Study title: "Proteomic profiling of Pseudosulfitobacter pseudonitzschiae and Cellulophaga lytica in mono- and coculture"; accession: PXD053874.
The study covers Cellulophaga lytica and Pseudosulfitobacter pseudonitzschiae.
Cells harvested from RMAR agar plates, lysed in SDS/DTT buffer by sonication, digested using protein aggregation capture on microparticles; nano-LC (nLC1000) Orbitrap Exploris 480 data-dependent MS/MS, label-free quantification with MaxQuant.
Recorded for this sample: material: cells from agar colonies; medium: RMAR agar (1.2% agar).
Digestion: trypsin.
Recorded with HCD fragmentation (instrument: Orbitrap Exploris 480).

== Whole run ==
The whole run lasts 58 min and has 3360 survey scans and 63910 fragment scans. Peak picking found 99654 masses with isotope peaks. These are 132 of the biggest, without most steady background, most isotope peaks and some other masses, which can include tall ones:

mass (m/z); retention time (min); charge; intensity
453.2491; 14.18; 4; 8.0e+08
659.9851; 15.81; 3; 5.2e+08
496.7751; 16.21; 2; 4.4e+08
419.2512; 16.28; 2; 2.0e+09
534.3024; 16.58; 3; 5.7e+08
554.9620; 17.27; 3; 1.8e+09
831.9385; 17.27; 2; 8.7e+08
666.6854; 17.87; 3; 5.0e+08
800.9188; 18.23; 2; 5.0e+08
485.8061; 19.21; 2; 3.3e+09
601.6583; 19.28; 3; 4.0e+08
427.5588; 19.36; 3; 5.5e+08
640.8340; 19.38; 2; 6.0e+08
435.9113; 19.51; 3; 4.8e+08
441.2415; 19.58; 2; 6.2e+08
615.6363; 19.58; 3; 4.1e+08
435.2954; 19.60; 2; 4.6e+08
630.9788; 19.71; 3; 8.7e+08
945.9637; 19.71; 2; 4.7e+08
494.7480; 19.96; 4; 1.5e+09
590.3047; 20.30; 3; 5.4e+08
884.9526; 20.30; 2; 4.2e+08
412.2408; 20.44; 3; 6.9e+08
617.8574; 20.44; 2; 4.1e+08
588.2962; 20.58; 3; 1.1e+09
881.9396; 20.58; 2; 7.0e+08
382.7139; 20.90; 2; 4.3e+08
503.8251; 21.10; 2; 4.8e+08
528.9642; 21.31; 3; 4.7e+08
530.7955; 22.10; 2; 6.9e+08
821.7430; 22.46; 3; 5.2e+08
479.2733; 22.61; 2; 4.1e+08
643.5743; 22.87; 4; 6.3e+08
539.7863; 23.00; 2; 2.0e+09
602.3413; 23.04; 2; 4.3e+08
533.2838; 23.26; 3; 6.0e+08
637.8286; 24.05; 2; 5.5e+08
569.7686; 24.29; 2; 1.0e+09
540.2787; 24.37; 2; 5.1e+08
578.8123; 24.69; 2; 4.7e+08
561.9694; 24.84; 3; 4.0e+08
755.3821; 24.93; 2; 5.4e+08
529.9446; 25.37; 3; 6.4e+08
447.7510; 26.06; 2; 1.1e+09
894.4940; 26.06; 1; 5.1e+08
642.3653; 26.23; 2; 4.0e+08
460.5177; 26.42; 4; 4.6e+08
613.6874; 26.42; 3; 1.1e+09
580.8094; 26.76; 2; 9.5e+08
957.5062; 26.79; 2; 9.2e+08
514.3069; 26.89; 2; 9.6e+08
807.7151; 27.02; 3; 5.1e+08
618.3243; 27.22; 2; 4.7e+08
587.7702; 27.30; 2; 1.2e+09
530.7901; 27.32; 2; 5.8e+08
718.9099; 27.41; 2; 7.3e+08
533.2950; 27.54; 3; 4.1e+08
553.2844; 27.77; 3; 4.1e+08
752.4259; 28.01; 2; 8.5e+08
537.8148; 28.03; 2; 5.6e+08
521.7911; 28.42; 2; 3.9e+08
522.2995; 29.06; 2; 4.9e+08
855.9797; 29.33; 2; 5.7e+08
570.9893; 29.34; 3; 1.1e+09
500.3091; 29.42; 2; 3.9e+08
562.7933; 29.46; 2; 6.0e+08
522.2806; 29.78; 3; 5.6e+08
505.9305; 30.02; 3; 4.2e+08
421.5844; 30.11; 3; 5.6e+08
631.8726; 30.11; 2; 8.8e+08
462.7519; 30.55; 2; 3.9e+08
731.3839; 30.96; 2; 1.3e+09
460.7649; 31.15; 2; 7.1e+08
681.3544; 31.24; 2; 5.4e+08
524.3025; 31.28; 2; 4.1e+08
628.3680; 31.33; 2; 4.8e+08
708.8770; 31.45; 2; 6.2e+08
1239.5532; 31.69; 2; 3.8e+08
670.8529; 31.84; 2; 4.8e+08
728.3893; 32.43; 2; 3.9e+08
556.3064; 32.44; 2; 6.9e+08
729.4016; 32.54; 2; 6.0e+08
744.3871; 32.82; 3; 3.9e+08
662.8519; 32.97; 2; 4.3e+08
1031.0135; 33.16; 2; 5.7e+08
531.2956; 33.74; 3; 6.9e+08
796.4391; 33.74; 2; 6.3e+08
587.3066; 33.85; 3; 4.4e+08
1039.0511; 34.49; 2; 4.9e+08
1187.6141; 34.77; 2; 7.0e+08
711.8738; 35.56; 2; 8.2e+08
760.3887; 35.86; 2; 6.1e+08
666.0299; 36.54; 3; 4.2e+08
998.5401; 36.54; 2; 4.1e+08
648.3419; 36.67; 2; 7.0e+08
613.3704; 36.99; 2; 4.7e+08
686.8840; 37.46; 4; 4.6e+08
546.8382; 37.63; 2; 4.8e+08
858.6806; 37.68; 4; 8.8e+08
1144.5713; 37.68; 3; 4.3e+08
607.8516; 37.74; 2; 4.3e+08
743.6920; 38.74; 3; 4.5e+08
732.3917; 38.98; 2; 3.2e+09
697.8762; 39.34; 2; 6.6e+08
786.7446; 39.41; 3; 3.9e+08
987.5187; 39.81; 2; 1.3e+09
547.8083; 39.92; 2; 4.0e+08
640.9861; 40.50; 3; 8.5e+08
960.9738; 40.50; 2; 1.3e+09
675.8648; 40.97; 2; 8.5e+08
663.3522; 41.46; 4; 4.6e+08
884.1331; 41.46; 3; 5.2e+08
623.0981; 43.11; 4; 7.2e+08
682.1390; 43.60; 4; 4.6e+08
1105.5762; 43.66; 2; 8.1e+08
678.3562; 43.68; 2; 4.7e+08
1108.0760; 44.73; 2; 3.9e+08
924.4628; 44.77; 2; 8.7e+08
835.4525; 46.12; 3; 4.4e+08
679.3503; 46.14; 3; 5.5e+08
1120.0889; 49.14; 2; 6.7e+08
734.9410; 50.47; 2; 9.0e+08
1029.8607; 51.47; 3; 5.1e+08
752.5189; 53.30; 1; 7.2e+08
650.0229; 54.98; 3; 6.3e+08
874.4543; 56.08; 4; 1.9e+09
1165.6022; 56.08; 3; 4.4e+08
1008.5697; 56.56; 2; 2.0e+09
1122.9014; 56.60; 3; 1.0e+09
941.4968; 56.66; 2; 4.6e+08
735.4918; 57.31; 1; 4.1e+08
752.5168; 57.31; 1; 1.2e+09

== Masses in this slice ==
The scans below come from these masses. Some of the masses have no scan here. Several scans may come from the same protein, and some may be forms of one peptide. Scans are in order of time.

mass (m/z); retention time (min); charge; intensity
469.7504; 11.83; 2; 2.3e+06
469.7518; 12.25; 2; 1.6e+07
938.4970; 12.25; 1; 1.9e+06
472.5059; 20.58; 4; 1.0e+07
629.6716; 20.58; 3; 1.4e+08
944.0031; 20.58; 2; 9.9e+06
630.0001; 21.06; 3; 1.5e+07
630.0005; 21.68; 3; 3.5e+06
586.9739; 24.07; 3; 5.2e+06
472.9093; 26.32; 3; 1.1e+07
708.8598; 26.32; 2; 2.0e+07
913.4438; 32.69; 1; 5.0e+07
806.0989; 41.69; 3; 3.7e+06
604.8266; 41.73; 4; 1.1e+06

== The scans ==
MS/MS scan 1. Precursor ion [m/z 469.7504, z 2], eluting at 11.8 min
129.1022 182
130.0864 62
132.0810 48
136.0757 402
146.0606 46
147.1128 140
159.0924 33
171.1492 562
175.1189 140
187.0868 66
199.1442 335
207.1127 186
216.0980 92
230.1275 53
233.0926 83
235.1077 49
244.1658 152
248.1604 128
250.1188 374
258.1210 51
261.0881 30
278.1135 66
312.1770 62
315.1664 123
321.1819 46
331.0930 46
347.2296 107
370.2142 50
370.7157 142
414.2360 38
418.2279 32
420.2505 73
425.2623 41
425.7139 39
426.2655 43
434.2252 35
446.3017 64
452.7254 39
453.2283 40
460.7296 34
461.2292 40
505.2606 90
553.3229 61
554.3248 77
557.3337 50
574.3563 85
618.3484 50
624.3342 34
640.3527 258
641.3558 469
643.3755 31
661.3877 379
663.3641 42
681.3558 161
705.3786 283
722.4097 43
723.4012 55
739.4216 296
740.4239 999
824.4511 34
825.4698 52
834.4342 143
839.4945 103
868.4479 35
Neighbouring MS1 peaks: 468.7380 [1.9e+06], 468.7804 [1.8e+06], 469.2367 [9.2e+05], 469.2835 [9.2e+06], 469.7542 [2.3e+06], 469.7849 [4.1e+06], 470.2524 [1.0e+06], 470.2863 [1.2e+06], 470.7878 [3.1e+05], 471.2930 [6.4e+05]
Identified fragments:
147.1128,y1
248.1604,y2
347.2296,y3
446.3017,y4
574.3563,y5
661.3877,y6
824.4511,y7
278.1135,b2
129.1022,y1-H2O
130.0864,y1-NH3
557.3337,y5-NH3
643.3755,y6-H2O
261.0881,b2-NH3
250.1188,a2
315.1664,SQV internal
414.2360,SQVV internal
136.0757,immonium Y
Call: NYSQVVTK
Estimated probability: 0.99
Looks chimeric with: VVVSQLHR, 2+, precursor 469.28. Ions: y1 175.1189, b2 199.1442, y2 312.1770, y3 425.2623, y4 553.3229, y5 640.3527, y6 739.4216

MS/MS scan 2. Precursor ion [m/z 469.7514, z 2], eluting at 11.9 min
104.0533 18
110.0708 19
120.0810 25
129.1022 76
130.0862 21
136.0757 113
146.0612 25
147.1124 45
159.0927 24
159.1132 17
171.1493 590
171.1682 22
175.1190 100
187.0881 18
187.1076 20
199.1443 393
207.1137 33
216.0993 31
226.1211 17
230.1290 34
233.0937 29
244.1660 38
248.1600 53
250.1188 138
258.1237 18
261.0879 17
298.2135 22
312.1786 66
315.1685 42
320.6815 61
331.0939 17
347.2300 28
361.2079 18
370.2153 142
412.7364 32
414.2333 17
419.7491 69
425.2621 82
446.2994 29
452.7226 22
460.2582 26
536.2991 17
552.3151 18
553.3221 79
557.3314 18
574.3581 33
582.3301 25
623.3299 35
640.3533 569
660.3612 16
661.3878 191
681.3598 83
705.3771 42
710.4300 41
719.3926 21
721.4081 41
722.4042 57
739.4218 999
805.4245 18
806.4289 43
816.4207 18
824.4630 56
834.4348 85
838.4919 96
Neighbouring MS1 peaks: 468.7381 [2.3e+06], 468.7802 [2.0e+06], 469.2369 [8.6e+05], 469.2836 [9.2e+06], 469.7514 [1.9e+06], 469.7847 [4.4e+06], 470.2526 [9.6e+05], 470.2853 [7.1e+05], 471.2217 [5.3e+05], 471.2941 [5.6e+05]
The same precursor as scan 1 and at about the same time. Recurring here: that scan's y1, y2, y3, y4, y5, y6 and y7.
Identified fragments:
147.1124,y1
248.1600,y2
347.2300,y3
446.2994,y4
574.3581,y5
661.3878,y6
824.4630,y7
412.7364,y7++
129.1022,y1-H2O
130.0862,y1-NH3
557.3314,y5-NH3
806.4289,y7-H2O
261.0879,b2-NH3
250.1188,a2
136.0757,immonium Y
Call: NYSQVVTK
Estimated probability: 0.99
Looks chimeric with: VVVSQLHR, 2+, precursor 469.28. Ions: y1 175.1190, b2 199.1443, b3 298.2135, y2 312.1786, y3 425.2621, y4 553.3221, y5 640.3533, y6 739.4218, y7 838.4919

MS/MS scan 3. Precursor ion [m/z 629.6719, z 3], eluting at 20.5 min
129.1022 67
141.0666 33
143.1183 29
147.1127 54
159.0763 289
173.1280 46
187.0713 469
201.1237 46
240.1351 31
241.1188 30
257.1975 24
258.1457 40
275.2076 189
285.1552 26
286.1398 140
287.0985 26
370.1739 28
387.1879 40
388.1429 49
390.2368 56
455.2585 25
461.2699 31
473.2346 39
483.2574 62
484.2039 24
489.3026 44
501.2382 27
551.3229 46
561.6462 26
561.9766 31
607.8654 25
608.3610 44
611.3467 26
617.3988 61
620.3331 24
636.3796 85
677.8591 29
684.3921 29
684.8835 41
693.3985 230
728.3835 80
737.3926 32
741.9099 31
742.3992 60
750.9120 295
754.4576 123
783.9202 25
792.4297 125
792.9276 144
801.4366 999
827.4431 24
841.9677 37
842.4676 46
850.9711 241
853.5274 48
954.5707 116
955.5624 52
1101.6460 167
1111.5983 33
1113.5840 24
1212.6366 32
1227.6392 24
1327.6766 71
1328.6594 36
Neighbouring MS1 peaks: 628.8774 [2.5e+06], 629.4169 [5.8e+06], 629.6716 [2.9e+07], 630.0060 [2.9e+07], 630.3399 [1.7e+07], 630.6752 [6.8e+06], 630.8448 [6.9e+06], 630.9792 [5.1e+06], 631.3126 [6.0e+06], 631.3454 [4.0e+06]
Identified fragments:
147.1127,y1
275.2076,y2
390.2368,y3
489.3026,y4
617.3988,y5
754.4576,y6
853.5274,y7
954.5707,y8
1101.6460,y9
551.3229,y9++
607.8654,y10++
636.3796,y11++
693.3985,y12++
750.9120,y13++
801.4366,y14++
850.9711,y15++
187.0713,b2
286.1398,b3
387.1879,b4
129.1022,y1-H2O
257.1975,y2-H2O
684.3921,y12-H2O++
684.8835,y12-NH3++
741.9099,y13-H2O++
742.3992,y13-NH3++
792.4297,y14-H2O++
792.9276,y14-NH3++
841.9677,y15-H2O++
484.2039,b5-H2O
159.0763,a2
258.1457,a3
173.1280,VT-CO internal
201.1237,VT internal
285.1552,NGL internal
287.0985,DNG internal
842.4676,y15-H2O++ 13C
Call: DAVTDNGLFTVHKVDKK
Estimated probability: 0.99

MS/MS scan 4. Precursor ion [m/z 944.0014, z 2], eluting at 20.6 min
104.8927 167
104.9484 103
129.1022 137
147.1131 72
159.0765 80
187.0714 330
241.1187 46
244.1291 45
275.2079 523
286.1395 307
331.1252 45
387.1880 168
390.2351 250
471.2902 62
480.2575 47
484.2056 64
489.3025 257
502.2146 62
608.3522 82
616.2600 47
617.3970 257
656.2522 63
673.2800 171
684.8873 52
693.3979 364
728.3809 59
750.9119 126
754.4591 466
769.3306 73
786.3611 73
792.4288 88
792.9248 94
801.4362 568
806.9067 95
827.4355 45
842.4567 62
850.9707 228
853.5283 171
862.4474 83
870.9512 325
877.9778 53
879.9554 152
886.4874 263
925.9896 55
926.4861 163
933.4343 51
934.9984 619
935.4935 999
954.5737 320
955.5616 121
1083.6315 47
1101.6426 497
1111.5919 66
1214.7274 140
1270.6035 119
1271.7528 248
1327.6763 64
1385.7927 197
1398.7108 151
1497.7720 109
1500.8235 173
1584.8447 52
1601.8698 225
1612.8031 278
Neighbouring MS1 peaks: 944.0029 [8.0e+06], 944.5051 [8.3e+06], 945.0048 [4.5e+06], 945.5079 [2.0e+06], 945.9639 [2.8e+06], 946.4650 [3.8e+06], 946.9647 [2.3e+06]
The same neutral mass as scan 3, at another charge and at about the same time. Shared peaks include scan 3's y6, y7, y8, y9, y12++, y13++, y14++ and y15++.
Identified fragments:
147.1131,y1
275.2079,y2
390.2351,y3
489.3025,y4
617.3970,y5
754.4591,y6
853.5283,y7
954.5737,y8
1101.6426,y9
1214.7274,y10
1271.7528,y11
1385.7927,y12
693.3979,y12++
1500.8235,y13
750.9119,y13++
1601.8698,y14
801.4362,y14++
850.9707,y15++
886.4874,y16++
187.0714,b2
286.1395,b3
387.1880,b4
502.2146,b5
616.2600,b6
673.2800,b7
786.3611,b8
933.4343,b9
1270.6035,b12
1398.7108,b13
1497.7720,b14
1612.8031,b15
806.9067,b15++
870.9512,b16++
129.1022,y1-H2O
471.2902,y4-H2O
1083.6315,y9-H2O
684.8873,y12-NH3++
1584.8447,y14-NH3
792.4288,y14-H2O++
792.9248,y14-NH3++
842.4567,y15-NH3++
877.9778,y16-NH3++
484.2056,b5-H2O
656.2522,b7-NH3
769.3306,b8-NH3
862.4474,b16-NH3++
159.0765,a2
934.9984,prec-H2O++
935.4935,prec-NH3++
244.1291,DK internal
331.1252,TDN internal
480.2575,HKVD internal
Call: DAVTDNGLFTVHKVDKK
Estimated probability: 0.99

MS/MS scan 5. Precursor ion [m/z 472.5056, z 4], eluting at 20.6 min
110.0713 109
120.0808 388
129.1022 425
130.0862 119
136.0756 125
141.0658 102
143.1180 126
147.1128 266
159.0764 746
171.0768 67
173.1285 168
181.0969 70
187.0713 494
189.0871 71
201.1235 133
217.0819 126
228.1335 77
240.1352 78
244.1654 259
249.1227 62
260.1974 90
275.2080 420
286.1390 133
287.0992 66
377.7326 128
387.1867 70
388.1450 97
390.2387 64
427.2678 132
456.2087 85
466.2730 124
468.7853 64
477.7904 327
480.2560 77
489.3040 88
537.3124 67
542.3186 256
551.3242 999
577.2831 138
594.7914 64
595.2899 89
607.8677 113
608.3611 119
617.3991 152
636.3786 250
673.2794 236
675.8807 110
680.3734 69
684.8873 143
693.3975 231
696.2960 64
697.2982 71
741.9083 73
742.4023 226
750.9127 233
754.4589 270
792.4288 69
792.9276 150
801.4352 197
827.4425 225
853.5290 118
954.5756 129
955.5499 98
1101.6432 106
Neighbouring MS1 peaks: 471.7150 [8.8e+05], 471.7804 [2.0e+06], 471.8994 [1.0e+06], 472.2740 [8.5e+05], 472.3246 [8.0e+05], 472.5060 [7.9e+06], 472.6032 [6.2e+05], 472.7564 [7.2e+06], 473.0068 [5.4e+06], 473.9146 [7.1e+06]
The same neutral mass as scan 3, at another charge and at about the same time. The peaks in common include that scan's y8, y9, y9++, y10++, y11++, y12++, y13++ and y14++.
Identified fragments:
147.1128,y1
275.2080,y2
390.2387,y3
489.3040,y4
617.3991,y5
754.4589,y6
377.7326,y6++
853.5290,y7
427.2678,y7++
954.5756,y8
477.7904,y8++
1101.6432,y9
551.3242,y9++
607.8677,y10++
636.3786,y11++
693.3975,y12++
750.9127,y13++
801.4352,y14++
187.0713,b2
286.1390,b3
387.1867,b4
673.2794,b7
129.1022,y1-H2O
130.0862,y1-NH3
468.7853,y8-H2O++
542.3186,y9-H2O++
684.8873,y12-NH3++
741.9083,y13-H2O++
742.4023,y13-NH3++
792.4288,y14-H2O++
792.9276,y14-NH3++
159.0764,a2
173.1285,VT-CO internal
189.0871,TD-CO internal
201.1235,VT internal
217.0819,TD internal
249.1227,FT internal
287.0992,DNG internal
388.1450,TDNG internal
480.2560,HKVD internal
110.0713,immonium H
120.0808,immonium F
Call: DAVTDNGLFTVHKVDKK
Estimated probability: 0.99

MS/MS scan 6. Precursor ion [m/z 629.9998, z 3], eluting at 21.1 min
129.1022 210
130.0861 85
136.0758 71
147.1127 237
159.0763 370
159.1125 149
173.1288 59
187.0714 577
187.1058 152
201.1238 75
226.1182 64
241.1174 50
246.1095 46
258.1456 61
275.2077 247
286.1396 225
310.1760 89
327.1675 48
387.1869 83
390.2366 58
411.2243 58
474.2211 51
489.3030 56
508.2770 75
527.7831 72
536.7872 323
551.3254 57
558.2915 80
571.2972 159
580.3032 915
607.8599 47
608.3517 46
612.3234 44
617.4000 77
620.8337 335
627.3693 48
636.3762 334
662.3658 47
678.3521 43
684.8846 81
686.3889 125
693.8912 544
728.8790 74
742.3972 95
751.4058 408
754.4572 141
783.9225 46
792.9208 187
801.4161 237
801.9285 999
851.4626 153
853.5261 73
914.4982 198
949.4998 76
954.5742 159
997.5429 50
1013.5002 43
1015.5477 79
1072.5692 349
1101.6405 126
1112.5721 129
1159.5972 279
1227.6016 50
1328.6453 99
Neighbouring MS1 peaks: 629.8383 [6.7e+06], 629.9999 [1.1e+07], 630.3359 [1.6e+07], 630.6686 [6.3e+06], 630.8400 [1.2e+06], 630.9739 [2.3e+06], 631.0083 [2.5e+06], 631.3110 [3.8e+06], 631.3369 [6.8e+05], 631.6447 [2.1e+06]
Compared with scan 3, this peptide measures about 0.98 Da heavier. The peaks in common include scan 3's y4, y5, y6, y7, y8, y9, y9++ and y11++. Moved by the same mass, divided by the ion's charge: that scan's y12++ to 693.8912, y13++ to 751.4058, y14++ to 801.9285, y15++ to 851.4626.
Identified fragments:
147.1127,y1
275.2077,y2
390.2366,y3
489.3030,y4
617.4000,y5
754.4572,y6
853.5261,y7
954.5742,y8
1101.6405,y9
551.3254,y9++
636.3762,y11++
693.8912,y12++
751.4058,y13++
801.9285,y14++
851.4626,y15++
187.0714,b2
286.1396,b3
387.1869,b4
129.1022,y1-H2O
130.0861,y1-NH3
187.1058,y3-NH3++
627.3693,y11-H2O++
684.8846,y12-H2O++
742.3972,y13-H2O++
792.9208,y14-H2O++
159.0763,a2
258.1456,a3
173.1288,VT-CO internal
201.1238,VT internal
Call: DAVTDN[Deamidated]GLFTVHKVDKK
Estimated probability: 0.99

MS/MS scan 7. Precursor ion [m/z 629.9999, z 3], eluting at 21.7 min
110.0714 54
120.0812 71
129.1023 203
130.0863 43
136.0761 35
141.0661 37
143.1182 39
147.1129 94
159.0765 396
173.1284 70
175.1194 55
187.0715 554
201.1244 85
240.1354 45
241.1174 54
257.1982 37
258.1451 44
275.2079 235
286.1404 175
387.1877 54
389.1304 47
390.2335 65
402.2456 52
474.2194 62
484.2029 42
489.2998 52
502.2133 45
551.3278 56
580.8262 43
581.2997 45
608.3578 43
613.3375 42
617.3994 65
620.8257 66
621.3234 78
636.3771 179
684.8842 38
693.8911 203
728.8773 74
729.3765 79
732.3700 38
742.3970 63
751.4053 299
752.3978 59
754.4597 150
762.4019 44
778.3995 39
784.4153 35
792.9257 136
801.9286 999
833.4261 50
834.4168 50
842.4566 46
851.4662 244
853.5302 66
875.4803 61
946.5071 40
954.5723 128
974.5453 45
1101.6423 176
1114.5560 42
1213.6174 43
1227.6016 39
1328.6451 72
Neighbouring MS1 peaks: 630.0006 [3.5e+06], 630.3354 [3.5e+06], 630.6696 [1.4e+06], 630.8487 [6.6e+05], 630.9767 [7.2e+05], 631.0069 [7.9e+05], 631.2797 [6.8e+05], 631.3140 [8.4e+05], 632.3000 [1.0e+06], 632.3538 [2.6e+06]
The same precursor as scan 6. The peaks in common include that scan's y8, y9, y9++, y11++, y12++, y13++, y14++ and y15++.
Identified fragments:
147.1129,y1
275.2079,y2
390.2335,y3
489.2998,y4
617.3994,y5
754.4597,y6
853.5302,y7
954.5723,y8
1101.6423,y9
551.3278,y9++
636.3771,y11++
693.8911,y12++
751.4053,y13++
801.9286,y14++
851.4662,y15++
187.0715,b2
286.1404,b3
387.1877,b4
502.2133,b5
129.1023,y1-H2O
130.0863,y1-NH3
257.1982,y2-H2O
684.8842,y12-H2O++
742.3970,y13-H2O++
792.9257,y14-H2O++
842.4566,y15-H2O++
484.2029,b5-H2O
159.0765,a2
258.1451,a3
474.2194,a5
173.1284,VT-CO internal
201.1244,VT internal
389.1304,TDN[Deamidated]G internal
110.0714,immonium H
120.0812,immonium F
Call: DAVTDN[Deamidated]GLFTVHKVDKK
Estimated probability: 0.98

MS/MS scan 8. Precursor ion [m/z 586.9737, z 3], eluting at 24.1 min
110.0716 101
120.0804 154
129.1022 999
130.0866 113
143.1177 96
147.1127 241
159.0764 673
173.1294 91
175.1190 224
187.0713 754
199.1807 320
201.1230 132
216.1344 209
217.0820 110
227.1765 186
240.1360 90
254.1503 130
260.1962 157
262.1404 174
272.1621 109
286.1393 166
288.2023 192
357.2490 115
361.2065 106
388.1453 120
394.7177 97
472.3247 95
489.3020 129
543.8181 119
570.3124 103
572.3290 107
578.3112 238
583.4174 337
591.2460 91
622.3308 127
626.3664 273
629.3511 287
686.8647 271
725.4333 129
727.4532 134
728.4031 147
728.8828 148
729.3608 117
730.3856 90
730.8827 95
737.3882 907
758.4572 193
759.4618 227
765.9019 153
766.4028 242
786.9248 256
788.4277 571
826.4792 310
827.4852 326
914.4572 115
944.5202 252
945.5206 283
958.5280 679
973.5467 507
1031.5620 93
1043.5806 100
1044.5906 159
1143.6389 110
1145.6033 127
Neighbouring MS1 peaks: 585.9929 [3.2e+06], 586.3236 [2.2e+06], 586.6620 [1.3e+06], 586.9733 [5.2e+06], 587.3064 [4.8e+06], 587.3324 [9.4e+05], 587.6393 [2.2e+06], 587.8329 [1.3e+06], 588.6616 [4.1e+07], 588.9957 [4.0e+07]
Against scan 4, the neutral mass is about 128.09 Da lighter. Shared peaks include scan 4's b2, b3 and y1. Shifted by that mass: scan 4's y3 to 262.1404 (y2 here), y4 to 361.2065 (y3 here), y5 to 489.3020 (y4 here), y6 to 626.3664 (y5 here), y7 to 725.4333 (y6 here).
Identified fragments:
147.1127,y1
262.1404,y2
361.2065,y3
489.3020,y4
626.3664,y5
725.4333,y6
826.4792,y7
973.5467,y8
543.8181,y9++
572.3290,y10++
629.3511,y11++
686.8647,y12++
737.3882,y13++
786.9248,y14++
187.0713,b2
286.1393,b3
129.1022,y1-H2O
130.0866,y1-NH3
159.0764,a2
173.1294,VT-CO internal
201.1230,VT internal
217.0820,TD internal
254.1503,AVT-H2O internal
272.1621,AVT internal
388.1453,TDNG internal
110.0716,immonium H
120.0804,immonium F
827.4852,y7 13C
Call: DAVTDNGLFTVHKVDK
Estimated probability: 0.99

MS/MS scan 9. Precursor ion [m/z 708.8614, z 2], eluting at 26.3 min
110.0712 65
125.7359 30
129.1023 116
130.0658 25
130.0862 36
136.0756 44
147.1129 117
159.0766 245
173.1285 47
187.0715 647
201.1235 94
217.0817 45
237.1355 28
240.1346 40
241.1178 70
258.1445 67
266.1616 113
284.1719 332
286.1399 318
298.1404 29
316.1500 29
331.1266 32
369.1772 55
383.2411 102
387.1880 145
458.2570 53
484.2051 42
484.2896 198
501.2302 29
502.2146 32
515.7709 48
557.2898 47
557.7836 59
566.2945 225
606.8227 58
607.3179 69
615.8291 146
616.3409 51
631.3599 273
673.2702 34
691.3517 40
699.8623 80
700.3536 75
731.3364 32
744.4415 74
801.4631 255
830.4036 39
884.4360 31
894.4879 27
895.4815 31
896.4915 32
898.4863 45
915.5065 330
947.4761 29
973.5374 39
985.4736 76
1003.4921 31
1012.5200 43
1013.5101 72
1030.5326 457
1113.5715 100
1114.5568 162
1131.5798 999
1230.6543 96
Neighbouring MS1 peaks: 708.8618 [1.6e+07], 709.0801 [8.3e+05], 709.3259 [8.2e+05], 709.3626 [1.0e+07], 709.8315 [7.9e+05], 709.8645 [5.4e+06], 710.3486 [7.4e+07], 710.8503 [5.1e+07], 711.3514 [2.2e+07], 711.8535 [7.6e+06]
Relative to scan 8, the neutral mass is about 342.19 Da lighter. The peaks in common include scan 8's b2, b3 and y1. Moved by the same mass, divided by the ion's charge: that scan's y5 to 284.1719 (y2 here), y6 to 383.2411 (y3 here), y7 to 484.2896 (y4 here), y8 to 631.3599 (y5 here), y11++ to 458.2570 (y8++ here).
Identified fragments:
147.1129,y1
284.1719,y2
383.2411,y3
484.2896,y4
631.3599,y5
744.4415,y6
801.4631,y7
915.5065,y8
458.2570,y8++
1030.5326,y9
515.7709,y9++
1131.5798,y10
566.2945,y10++
1230.6543,y11
615.8291,y11++
187.0715,b2
286.1399,b3
387.1880,b4
502.2146,b5
129.1023,y1-H2O
130.0862,y1-NH3
266.1616,y2-H2O
898.4863,y8-NH3
1012.5200,y9-H2O
1013.5101,y9-NH3
1113.5715,y10-H2O
1114.5568,y10-NH3
557.2898,y10-H2O++
557.7836,y10-NH3++
606.8227,y11-H2O++
607.3179,y11-NH3++
369.1772,b4-H2O
484.2051,b5-H2O
159.0766,a2
258.1445,a3
699.8623,prec-H2O++
700.3536,prec-NH3++
173.1285,VT-CO internal
201.1235,VT internal
217.0817,TD internal
237.1355,VH internal
298.1404,VTD-H2O internal
316.1500,VTD internal
331.1266,TDN internal
110.0712,immonium H
Call: DAVTDNGLFTVHK
Estimated probability: 0.99

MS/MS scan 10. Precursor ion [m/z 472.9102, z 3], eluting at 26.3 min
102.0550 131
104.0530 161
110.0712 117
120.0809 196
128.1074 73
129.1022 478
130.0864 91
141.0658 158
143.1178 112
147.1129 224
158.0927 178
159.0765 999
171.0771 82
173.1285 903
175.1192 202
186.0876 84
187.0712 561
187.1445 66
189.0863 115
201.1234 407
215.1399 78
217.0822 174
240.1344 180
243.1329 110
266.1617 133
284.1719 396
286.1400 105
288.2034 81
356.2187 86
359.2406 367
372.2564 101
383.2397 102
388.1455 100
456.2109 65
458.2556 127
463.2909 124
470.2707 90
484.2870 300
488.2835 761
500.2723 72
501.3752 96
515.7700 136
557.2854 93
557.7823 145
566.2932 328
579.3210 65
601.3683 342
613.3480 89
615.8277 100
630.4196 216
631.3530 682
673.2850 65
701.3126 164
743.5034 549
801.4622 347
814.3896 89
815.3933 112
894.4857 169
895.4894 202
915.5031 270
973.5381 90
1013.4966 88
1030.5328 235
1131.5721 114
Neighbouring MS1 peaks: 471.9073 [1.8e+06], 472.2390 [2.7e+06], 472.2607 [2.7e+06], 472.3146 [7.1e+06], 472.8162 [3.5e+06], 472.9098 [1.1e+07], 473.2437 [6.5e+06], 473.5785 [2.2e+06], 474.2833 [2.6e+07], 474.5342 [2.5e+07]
The same neutral mass as scan 9, at another charge and at about the same time. Recurring here: that scan's y7, y8, y8++, y9, y9++, y10, y10++ and y11++.
Identified fragments:
147.1129,y1
284.1719,y2
383.2397,y3
484.2870,y4
631.3530,y5
801.4622,y7
915.5031,y8
458.2556,y8++
1030.5328,y9
515.7700,y9++
1131.5721,y10
566.2932,y10++
615.8277,y11++
187.0712,b2
286.1400,b3
673.2850,b7
129.1022,y1-H2O
130.0864,y1-NH3
266.1617,y2-H2O
613.3480,y5-H2O
1013.4966,y9-NH3
557.2854,y10-H2O++
557.7823,y10-NH3++
159.0765,a2
173.1285,VT-CO internal
189.0863,TD-CO internal
201.1234,VT internal
217.0822,TD internal
388.1455,TDNG internal
110.0712,immonium H
120.0809,immonium F
Call: DAVTDNGLFTVHK
Estimated probability: 0.99
Looks chimeric with: NAEKEELLEAIR, 3+, precursor 472.26. Ions: y1 175.1192, b2 186.0876, y2 288.2034, y3 359.2406, y4 488.2835, y5 601.3683, b6 701.3126, b7 814.3896

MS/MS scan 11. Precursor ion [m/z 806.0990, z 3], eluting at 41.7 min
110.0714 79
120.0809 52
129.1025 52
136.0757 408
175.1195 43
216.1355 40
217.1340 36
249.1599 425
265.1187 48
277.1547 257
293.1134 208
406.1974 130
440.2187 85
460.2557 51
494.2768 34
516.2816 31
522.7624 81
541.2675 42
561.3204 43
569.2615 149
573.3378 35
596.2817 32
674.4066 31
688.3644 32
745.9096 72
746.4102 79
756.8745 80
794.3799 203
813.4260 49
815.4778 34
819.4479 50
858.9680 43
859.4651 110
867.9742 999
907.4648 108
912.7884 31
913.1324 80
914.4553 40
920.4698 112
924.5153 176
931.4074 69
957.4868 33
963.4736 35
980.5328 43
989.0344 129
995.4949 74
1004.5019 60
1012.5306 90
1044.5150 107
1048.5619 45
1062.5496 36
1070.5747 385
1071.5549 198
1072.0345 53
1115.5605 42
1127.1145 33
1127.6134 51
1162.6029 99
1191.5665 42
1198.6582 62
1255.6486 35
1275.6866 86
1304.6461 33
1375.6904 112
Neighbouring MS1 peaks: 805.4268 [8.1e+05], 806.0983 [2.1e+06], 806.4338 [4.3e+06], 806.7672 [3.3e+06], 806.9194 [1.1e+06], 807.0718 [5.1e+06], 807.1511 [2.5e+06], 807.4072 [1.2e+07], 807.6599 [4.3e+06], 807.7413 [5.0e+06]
Identified fragments:
175.1195,y1
561.3204,y4
674.4066,y5
920.4698,y7
1048.5619,y8
1162.6029,y9
1275.6866,y10
745.9096,y12++
819.4479,y13++
867.9742,y14++
924.5153,y15++
989.0344,y16++
1070.5747,y17++
1127.1145,y18++
277.1547,b2
440.2187,b3
569.2615,b4
858.9680,y14-H2O++
859.4651,y14-NH3++
980.5328,y16-NH3++
995.4949,b8-H2O
1012.5306,b16-H2O++
1062.5496,b17-NH3++
249.1599,a2
541.2675,a4
216.1355,SK internal
265.1187,YE-CO internal
293.1134,YE internal
406.1974,LYE internal
460.2557,PFSK internal
573.3378,PFSKL internal
120.0809,immonium F
136.0757,immonium Y
746.4102,y12++ 13C
1127.6134,y18++ 13C
Call: YLYEIPFSKLNKDMLWVTR
Estimated probability: 0.99

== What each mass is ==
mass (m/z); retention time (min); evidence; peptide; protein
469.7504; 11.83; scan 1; NYSQVVTK; Zinc-dependent metalloprotease (F0RAS4)
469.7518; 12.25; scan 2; NYSQVVTK; Zinc-dependent metalloprotease (F0RAS4)
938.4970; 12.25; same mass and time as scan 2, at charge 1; NYSQVVTK; Zinc-dependent metalloprotease (F0RAS4)
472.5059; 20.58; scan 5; DAVTDNGLFTVHKVDKK; Zinc-dependent metalloprotease (F0RAS4)
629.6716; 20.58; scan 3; DAVTDNGLFTVHKVDKK; Zinc-dependent metalloprotease (F0RAS4)
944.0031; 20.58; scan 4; DAVTDNGLFTVHKVDKK; Zinc-dependent metalloprotease (F0RAS4)
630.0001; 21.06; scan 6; DAVTDN[Deamidated]GLFTVHKVDKK; Zinc-dependent metalloprotease (F0RAS4)
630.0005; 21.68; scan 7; DAVTDN[Deamidated]GLFTVHKVDKK; Zinc-dependent metalloprotease (F0RAS4)
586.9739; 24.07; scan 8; DAVTDNGLFTVHKVDK; Zinc-dependent metalloprotease (F0RAS4)
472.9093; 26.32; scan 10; DAVTDNGLFTVHK; Zinc-dependent metalloprotease (F0RAS4)
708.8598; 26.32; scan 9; DAVTDNGLFTVHK; Zinc-dependent metalloprotease (F0RAS4)
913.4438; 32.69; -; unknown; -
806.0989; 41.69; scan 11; YLYEIPFSKLNKDMLWVTR; Zinc-dependent metalloprotease (F0RAS4)
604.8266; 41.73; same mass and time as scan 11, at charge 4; YLYEIPFSKLNKDMLWVTR; Zinc-dependent metalloprotease (F0RAS4)

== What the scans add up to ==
- Scans 1, 2, 3, 4, 5, 6, 7, 8, 9, 10 and 11: 5 peptides of Zinc-dependent metalloprotease (Celly_1656, F0RAS4). These scans cover residues 48-91 of its 818 residues.